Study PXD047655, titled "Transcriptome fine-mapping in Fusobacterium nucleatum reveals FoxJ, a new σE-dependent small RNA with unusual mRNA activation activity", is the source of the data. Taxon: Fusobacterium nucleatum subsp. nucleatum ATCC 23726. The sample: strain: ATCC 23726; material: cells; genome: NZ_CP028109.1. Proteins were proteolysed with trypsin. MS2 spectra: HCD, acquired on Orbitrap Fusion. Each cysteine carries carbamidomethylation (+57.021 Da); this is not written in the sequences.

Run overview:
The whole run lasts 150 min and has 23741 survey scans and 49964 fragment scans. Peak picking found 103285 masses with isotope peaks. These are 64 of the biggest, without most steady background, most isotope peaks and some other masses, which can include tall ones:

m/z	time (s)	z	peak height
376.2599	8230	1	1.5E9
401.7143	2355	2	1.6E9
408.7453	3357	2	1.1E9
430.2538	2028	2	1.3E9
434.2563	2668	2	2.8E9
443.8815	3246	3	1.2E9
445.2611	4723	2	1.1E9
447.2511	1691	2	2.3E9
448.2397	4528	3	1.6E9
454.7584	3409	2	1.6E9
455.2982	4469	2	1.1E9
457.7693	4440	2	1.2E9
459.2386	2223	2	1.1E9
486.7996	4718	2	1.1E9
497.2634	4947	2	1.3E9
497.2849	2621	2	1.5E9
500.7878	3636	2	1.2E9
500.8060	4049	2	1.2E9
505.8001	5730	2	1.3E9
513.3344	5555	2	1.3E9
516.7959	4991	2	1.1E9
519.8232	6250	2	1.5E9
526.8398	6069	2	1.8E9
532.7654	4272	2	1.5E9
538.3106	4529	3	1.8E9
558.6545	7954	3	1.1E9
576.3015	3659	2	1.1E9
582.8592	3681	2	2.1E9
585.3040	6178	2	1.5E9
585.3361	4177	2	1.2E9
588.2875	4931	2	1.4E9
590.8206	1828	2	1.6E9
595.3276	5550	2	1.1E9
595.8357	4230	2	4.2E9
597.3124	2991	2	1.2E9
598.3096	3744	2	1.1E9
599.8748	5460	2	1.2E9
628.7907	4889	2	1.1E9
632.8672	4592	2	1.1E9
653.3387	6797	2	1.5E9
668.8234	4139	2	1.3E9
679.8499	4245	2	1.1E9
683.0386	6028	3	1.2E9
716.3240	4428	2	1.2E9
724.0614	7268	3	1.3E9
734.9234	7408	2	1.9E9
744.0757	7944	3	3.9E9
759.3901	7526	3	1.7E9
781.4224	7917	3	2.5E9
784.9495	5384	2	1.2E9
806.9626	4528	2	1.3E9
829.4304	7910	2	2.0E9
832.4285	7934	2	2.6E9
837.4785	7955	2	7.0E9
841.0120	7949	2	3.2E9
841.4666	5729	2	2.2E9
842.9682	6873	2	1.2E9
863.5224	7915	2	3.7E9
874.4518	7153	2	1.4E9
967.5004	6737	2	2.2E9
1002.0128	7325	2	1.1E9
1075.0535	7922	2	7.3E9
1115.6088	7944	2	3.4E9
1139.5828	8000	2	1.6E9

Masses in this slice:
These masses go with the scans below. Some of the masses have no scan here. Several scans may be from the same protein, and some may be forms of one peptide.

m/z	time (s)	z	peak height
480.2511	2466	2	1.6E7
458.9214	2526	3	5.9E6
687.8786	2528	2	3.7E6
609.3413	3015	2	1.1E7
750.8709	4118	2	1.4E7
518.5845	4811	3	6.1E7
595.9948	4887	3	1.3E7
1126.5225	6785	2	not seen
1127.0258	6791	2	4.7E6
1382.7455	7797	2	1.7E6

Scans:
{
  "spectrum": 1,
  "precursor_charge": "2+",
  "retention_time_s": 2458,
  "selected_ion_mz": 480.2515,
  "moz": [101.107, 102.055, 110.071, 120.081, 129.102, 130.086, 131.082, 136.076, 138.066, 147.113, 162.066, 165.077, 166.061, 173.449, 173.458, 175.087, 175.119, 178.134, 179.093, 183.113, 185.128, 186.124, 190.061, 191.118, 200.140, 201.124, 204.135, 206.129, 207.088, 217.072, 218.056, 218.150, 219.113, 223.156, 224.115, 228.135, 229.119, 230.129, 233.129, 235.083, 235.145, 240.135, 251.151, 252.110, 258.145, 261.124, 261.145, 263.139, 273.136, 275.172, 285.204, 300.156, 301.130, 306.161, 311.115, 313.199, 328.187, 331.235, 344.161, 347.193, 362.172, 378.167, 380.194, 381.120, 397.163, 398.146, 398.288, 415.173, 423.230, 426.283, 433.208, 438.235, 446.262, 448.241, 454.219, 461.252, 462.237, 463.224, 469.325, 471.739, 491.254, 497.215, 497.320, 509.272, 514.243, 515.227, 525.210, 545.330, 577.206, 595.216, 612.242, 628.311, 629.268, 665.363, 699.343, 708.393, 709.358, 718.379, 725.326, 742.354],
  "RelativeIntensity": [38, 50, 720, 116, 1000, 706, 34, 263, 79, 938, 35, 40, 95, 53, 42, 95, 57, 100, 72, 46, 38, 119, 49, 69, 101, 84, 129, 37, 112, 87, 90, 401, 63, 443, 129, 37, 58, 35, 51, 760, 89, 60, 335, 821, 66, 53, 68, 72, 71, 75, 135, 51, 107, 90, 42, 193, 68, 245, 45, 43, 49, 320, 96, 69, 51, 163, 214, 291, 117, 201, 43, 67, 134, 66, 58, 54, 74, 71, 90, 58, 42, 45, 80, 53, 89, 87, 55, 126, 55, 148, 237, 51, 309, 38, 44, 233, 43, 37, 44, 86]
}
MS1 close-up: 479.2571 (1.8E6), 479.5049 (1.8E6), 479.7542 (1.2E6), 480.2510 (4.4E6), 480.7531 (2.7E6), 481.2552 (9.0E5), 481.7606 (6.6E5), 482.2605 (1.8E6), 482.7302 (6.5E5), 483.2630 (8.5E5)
Annotated peaks: y1 (147.113), y2 (218.150), y3 (331.235), y4 (446.262), y5 (545.330), y6 (708.393), y7++ (423.230), b2 (252.110), b3 (415.173), b4 (514.243), b5 (629.268), b6 (742.354), y1-H2O (129.102), y1-NH3 (130.086), y2-H2O (200.140), y2-NH3 (201.124), b2-NH3 (235.083), b3-H2O (397.163), b3-NH3 (398.146), b4-NH3 (497.215), b5-NH3 (612.242), b6-NH3 (725.326), a2 (224.115), prec-NH3++ (471.739), int. LA (185.128), int. DL (229.119), int. YV-CO (235.145), int. YV (263.139), int. HY-CO (273.136), int. DLA (300.156), int. HY (301.130), int. VDL (328.187), int. YVD (378.167), int. YVDL (491.254), int. HYVD (515.227), imm(K) (101.107), imm(H) (110.071), imm(Y) (136.076)
Sequence: NHYVDLAK
Assignment confidence: 99%
Likely interfering peptide: RGVIASSAGNHAQGVAYGAK (4+), giving y3 (275.172), b3 (313.199), b4 (426.283), y4 (438.235), b5 (497.320), y5 (509.272), y7 (665.363)

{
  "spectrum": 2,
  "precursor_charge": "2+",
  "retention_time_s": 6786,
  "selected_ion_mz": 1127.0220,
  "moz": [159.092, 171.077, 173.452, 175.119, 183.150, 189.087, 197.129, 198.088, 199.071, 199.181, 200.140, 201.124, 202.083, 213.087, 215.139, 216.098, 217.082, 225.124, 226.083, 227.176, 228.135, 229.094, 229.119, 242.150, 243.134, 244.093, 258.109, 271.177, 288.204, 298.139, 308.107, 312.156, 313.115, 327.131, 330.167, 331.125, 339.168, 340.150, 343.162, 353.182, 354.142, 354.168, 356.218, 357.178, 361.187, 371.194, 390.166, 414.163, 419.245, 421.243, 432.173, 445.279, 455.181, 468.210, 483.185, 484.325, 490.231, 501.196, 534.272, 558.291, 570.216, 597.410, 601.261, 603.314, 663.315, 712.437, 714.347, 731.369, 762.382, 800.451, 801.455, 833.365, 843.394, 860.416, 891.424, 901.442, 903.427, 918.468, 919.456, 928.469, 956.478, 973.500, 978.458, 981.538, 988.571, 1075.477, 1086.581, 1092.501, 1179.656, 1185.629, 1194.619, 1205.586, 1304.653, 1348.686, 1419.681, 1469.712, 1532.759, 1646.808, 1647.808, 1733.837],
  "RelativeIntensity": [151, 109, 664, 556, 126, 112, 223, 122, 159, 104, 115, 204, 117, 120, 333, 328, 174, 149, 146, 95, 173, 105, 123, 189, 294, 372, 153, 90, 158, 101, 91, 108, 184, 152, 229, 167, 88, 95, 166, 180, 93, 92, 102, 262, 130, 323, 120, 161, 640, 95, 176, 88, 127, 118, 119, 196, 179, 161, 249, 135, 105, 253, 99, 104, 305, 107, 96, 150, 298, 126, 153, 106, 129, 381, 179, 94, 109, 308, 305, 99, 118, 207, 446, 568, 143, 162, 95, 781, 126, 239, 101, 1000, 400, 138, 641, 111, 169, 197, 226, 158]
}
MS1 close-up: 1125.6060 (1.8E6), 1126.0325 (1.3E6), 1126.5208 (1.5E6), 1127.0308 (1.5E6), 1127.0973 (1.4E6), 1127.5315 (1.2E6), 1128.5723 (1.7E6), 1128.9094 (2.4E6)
Annotated peaks: y1 (175.119), y2 (288.204), y3 (419.245), y4 (534.272), y5 (663.315), y6 (762.382), y7 (891.424), y8 (978.458), y9 (1092.501), y10 (1205.586), y11 (1304.653), y12 (1419.681), y13 (1532.759), y14 (1646.808), y15 (1733.837), b2 (217.082), b3 (331.125), b4 (432.173), b8 (833.365), y2-NH3 (271.177), y9-NH3 (1075.477), b2-H2O (199.071), b3-H2O (313.115), b4-H2O (414.163), b5-H2O (501.196), a2 (189.087), int. NLD (343.162), y14 M+1 (1647.808)
Sequence: DTNTSSNLDVINSEVEDMIR with an M+1 precursor
Assignment confidence: 99%

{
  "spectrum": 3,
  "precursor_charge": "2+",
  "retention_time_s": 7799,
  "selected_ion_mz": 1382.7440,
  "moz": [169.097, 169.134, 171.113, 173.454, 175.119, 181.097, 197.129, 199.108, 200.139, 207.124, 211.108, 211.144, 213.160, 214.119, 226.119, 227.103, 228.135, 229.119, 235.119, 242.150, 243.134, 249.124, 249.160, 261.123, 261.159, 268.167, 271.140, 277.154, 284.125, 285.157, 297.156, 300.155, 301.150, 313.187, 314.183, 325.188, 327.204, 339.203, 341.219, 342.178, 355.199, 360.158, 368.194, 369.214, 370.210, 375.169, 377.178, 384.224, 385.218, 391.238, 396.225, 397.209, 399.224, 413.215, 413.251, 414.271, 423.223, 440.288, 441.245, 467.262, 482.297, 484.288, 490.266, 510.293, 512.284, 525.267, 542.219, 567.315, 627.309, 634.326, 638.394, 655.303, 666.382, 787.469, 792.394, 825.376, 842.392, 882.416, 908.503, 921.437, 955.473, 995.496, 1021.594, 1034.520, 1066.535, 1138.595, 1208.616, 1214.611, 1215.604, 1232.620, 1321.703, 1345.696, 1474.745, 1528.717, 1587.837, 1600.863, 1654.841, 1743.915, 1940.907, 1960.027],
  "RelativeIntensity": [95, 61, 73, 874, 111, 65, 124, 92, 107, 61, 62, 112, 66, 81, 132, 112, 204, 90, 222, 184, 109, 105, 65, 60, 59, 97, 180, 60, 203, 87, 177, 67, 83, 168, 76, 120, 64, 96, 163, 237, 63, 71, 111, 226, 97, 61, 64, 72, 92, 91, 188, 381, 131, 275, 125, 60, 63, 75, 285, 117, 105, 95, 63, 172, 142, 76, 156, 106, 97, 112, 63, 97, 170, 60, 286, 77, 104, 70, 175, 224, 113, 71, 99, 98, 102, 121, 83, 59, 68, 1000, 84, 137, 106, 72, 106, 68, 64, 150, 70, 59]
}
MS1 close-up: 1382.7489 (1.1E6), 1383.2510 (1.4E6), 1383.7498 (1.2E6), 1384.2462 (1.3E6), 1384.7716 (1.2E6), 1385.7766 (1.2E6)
Annotated peaks: y3 (391.238), y5 (634.326), y7 (792.394), y8 (921.437), y9 (1034.520), y11 (1232.620), y12 (1345.696), y13 (1474.745), y14 (1587.837), y16 (1743.915), b3 (242.150), b4 (313.187), b5 (384.224), b6 (441.245), b7 (512.284), y11-H2O (1214.611), y11-NH3 (1215.604), a6 (413.251), a7 (484.288), int. GAP (226.119), int. AAGA (271.140), int. PEG (284.125), int. AGAP (297.156), int. EGL (300.155), int. GLIG (341.219), int. PEGL (397.209), int. GVIE (399.224), int. PEGLI (510.293), int. PEGLIG (567.315)
Sequence: AAVAAGAPEGLIGVIEIPTIEGTNELMK
Assignment confidence: 99%

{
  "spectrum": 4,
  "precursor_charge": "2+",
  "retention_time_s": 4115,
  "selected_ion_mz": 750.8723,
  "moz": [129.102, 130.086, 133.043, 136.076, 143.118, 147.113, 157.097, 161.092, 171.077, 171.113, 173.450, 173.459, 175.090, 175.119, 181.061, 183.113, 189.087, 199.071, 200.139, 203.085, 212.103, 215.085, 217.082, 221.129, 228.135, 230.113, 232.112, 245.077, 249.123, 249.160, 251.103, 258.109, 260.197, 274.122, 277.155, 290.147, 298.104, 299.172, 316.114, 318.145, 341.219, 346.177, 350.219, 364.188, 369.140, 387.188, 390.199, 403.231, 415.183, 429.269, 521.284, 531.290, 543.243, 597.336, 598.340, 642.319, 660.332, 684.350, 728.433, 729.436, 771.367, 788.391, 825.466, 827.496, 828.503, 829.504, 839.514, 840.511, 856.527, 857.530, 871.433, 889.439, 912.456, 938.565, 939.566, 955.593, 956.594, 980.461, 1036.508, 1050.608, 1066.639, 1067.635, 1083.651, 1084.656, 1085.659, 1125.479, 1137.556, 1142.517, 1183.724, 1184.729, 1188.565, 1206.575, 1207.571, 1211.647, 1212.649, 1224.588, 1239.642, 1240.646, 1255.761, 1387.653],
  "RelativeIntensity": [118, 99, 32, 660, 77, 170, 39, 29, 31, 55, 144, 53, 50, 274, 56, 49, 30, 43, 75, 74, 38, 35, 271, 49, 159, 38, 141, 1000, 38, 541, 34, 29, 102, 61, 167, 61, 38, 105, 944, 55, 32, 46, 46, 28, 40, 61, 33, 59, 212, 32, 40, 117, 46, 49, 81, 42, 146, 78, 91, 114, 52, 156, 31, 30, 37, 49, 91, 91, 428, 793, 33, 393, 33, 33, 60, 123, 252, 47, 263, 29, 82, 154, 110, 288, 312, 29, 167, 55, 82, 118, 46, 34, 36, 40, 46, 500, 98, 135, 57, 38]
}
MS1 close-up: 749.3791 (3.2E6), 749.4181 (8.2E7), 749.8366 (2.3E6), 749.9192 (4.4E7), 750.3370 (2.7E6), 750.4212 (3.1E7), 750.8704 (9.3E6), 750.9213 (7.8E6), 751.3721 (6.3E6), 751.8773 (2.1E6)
Annotated peaks: y1 (175.119), y2 (290.147), y3 (403.231), y4 (531.290), y5 (660.332), y6 (788.391), y7 (889.439), y8 (1036.508), y9 (1137.556), y10 (1224.588), y11 (1387.653), b2 (277.155), b3 (364.188), y5-H2O (642.319), y6-NH3 (771.367), y7-H2O (871.433), y10-H2O (1206.575), y10-NH3 (1207.571), b3-H2O (346.177), a2 (249.160), imm(Y) (136.076)
Sequence: LYSTFTQEQIDR
Assignment confidence: 99%

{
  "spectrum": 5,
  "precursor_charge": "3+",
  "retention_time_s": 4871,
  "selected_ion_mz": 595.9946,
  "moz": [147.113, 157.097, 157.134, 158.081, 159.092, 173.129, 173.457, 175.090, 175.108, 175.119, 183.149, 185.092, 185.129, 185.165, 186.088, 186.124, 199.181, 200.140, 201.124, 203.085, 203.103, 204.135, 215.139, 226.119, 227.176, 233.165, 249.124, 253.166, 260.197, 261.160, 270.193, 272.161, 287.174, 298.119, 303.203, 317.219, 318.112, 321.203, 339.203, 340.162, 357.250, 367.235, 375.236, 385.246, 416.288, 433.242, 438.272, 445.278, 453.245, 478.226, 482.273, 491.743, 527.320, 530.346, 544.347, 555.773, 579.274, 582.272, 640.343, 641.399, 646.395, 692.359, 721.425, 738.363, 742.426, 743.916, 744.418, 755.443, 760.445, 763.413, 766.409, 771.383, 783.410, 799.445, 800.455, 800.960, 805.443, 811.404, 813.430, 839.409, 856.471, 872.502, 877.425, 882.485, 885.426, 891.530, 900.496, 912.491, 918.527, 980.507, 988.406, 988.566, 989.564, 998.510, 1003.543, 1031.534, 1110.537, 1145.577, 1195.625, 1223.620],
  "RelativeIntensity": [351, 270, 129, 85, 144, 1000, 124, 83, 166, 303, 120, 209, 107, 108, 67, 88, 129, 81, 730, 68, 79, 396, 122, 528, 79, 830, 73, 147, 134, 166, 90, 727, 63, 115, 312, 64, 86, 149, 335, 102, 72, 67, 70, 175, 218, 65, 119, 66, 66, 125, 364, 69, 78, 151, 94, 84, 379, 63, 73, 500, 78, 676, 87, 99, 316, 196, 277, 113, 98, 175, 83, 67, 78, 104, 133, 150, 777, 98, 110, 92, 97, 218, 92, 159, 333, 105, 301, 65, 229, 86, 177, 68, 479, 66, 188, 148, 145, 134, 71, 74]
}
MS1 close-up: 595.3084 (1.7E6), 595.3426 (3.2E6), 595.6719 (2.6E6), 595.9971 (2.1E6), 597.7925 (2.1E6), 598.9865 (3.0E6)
Annotated peaks: y1 (147.113), y2 (204.135), y3 (303.203), y4 (416.288), y5 (544.347), y6 (641.399), y6++ (321.203), y7 (755.443), y14++ (763.413), b2 (261.160), b4 (530.346), b6 (742.426), b7 (799.445), b8 (900.496), b9 (1031.534), b10 (1145.577), y2-H2O (186.124), y5-NH3 (527.320), b8-H2O (882.485), b14-NH3++ (783.410), a2 (233.165), a8 (872.502), a9 (1003.543), int. PQI (339.203), int. NPQ (340.162), int. PQIV (438.272), int. NPQI (453.245), int. LRPN(deam) (482.273)
Sequence: FILRPN(deam)GTMNPQIVGK
Assignment confidence: 98%

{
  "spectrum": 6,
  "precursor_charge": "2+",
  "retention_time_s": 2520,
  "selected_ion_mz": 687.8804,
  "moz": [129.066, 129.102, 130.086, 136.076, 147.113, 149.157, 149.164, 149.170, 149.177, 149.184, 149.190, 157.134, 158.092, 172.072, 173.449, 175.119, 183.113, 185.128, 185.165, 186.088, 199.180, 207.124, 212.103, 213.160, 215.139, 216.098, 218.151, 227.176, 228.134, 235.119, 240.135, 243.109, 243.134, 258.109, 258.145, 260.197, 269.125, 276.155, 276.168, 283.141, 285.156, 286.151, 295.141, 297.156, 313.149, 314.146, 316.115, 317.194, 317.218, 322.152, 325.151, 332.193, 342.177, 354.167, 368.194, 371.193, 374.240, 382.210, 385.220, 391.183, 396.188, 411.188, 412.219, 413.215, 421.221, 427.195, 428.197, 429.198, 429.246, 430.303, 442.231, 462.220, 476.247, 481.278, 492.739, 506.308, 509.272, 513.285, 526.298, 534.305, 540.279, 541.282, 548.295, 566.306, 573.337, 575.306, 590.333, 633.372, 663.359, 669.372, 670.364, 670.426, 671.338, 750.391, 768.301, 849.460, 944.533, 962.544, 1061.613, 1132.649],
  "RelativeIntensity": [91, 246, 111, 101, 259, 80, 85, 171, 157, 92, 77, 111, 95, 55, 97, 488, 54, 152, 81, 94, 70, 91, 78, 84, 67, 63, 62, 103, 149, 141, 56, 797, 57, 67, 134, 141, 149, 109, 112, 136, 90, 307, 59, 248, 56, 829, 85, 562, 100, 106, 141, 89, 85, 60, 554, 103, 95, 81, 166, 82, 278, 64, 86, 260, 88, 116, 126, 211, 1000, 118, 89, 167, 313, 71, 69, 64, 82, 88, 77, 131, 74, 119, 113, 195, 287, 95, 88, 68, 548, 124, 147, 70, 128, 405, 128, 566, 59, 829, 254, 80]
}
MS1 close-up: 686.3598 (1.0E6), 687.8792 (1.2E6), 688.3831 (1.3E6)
Annotated peaks: y1 (147.113), y2 (218.151), y3 (332.193), y4 (429.246), y5 (566.306), y6 (663.359), y7 (750.391), y8 (849.460), y9 (962.544), y10 (1061.613), y11 (1132.649), b2 (129.066), b3 (243.109), b4 (314.146), b5 (413.215), b6 (526.298), y1-H2O (129.102), y1-NH3 (130.086), y4-NH3 (412.219), y9-H2O (944.533), b5-NH3 (396.188), b6-NH3 (509.272), b11-H2O++ (513.285), a4 (286.151), a5 (385.220), int. NA-CO (158.092), int. GN (172.072), int. VI-CO (185.165), int. NA (186.088), int. PH-CO (207.124), int. PN (212.103), int. VI (213.160), int. PH (235.119), int. PNA (283.141), int. NAV (285.156), int. SPH (322.152), int. GNAV (342.177), int. VSPH (421.221)
Sequence: AGNAVIVSPHPNAK
Assignment confidence: 99%

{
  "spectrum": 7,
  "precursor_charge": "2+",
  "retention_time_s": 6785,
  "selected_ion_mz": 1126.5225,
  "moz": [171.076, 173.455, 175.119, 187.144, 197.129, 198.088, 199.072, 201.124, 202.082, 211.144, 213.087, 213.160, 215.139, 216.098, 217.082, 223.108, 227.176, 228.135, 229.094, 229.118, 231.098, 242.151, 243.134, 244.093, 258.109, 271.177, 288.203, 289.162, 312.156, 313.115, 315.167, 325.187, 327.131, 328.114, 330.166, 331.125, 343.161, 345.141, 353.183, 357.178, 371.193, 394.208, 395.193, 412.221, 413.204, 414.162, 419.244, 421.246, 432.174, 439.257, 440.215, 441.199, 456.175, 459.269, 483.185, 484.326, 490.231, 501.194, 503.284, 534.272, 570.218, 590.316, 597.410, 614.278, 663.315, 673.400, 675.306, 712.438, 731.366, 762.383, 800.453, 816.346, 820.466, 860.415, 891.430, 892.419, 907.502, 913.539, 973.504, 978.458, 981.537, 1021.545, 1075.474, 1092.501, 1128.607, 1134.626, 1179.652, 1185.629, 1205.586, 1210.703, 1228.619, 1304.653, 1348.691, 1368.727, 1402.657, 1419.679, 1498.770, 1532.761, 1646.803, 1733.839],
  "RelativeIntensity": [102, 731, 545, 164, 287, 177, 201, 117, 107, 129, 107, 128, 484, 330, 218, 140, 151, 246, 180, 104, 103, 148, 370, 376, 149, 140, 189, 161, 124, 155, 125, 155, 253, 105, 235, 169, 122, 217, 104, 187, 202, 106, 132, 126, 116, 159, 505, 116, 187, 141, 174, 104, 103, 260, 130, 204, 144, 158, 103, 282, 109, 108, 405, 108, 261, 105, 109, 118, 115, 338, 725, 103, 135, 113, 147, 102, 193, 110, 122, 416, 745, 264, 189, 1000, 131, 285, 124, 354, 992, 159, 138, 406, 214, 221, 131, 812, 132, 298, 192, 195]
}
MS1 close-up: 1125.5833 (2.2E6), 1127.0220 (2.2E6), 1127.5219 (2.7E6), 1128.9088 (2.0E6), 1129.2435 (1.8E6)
Annotated peaks: y1 (175.119), y2 (288.203), y3 (419.244), y4 (534.272), y5 (663.315), y6 (762.383), y7 (891.430), y8 (978.458), y9 (1092.501), y10 (1205.586), y11 (1304.653), y12 (1419.679), y13 (1532.761), y14 (1646.803), y15 (1733.839), b2 (217.082), b3 (331.125), b4 (432.174), y2-NH3 (271.177), y9-NH3 (1075.474), y12-NH3 (1402.657), b2-H2O (199.072), b3-H2O (313.115), b4-H2O (414.162), b5-H2O (501.194), int. SNL (315.167), int. NLD (343.161)
Sequence: DTNTSSNLDVINSEVEDMIR
Assignment confidence: 99%

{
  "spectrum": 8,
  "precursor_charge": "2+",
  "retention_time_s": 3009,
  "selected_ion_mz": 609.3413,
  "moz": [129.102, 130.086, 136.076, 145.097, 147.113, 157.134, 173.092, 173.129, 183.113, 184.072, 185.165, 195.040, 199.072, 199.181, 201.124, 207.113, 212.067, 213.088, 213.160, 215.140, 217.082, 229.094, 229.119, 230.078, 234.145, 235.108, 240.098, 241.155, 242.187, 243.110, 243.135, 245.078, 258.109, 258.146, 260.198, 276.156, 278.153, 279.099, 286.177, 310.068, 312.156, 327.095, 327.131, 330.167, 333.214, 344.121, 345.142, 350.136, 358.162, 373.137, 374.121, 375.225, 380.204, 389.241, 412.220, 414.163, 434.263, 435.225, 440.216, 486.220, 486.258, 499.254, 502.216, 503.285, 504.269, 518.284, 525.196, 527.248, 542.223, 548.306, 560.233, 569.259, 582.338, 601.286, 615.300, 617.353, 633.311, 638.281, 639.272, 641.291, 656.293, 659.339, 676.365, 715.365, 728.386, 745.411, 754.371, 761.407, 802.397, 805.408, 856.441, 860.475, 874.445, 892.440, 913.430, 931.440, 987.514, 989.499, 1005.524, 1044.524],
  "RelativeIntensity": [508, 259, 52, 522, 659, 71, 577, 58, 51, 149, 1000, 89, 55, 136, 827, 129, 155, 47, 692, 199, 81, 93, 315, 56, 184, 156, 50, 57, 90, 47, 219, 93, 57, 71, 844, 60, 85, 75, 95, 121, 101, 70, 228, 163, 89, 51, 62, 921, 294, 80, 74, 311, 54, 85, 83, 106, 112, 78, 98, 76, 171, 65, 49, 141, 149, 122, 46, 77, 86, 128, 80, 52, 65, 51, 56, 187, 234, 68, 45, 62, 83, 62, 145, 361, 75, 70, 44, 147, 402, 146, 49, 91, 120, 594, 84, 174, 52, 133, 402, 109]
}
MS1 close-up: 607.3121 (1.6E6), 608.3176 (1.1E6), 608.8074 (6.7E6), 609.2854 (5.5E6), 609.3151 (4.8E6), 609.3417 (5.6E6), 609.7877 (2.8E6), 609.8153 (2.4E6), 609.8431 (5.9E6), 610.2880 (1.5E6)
Annotated peaks: y1 (147.113), y2 (234.145), y3 (333.214), y4 (434.263), y5 (548.306), y6 (676.365), y7 (805.408), y8 (892.440), y9 (1005.524), b2 (213.160), y1-H2O (129.102), y1-NH3 (130.086), y6-NH3 (659.339), y9-H2O (987.514), a2 (185.165), int. LSE-H2O (312.156), int. SEQ-H2O (327.131), int. LSE (330.167), int. SEQ (345.142)
Sequence: VLLSEQNTVSK
Assignment confidence: 99%
Likely interfering peptide: TALESPDNIEK (2+), giving b2 (173.092), y2 (276.156), b3 (286.177), y3 (389.241), y4 (503.285), y6 (715.365), y7 (802.397), y8 (931.440), y9 (1044.524)

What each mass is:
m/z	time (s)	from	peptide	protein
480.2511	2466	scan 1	NHYVDLAK	Acetaldehyde dehydrogenase (Acetylating) (D5RF33)
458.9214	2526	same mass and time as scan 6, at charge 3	AGNAVIVSPHPNAK	Acetaldehyde dehydrogenase (Acetylating) (D5RF33)
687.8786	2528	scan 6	AGNAVIVSPHPNAK	Acetaldehyde dehydrogenase (Acetylating) (D5RF33)
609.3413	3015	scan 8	VLLSEQNTVSK	Acetaldehyde dehydrogenase (Acetylating) (D5RF33)
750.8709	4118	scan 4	LYSTFTQEQIDR	Acetaldehyde dehydrogenase (Acetylating) (D5RF33)
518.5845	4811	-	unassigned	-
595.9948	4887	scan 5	FILRPN(deam)GTMNPQIVGK	Acetaldehyde dehydrogenase (Acetylating) (D5RF33)
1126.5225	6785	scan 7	DTNTSSNLDVINSEVEDMIR	Acetaldehyde dehydrogenase (Acetylating) (D5RF33)
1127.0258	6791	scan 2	DTNTSSNLDVINSEVEDMIR with an M+1 precursor	Acetaldehyde dehydrogenase (Acetylating) (D5RF33)
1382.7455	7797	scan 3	AAVAAGAPEGLIGVIEIPTIEGTNELMK	Acetaldehyde dehydrogenase (Acetylating) (D5RF33)

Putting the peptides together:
- Scans 1, 2, 3, 4, 5, 6, 7 and 8: 7 peptides of Acetaldehyde dehydrogenase (Acetylating) (HMPREF0397_1819, D5RF33). These scans cover residues 24-35, 46-53, 130-143, 156-183, 285-300, 319-329 and 453-472 of its 480 residues.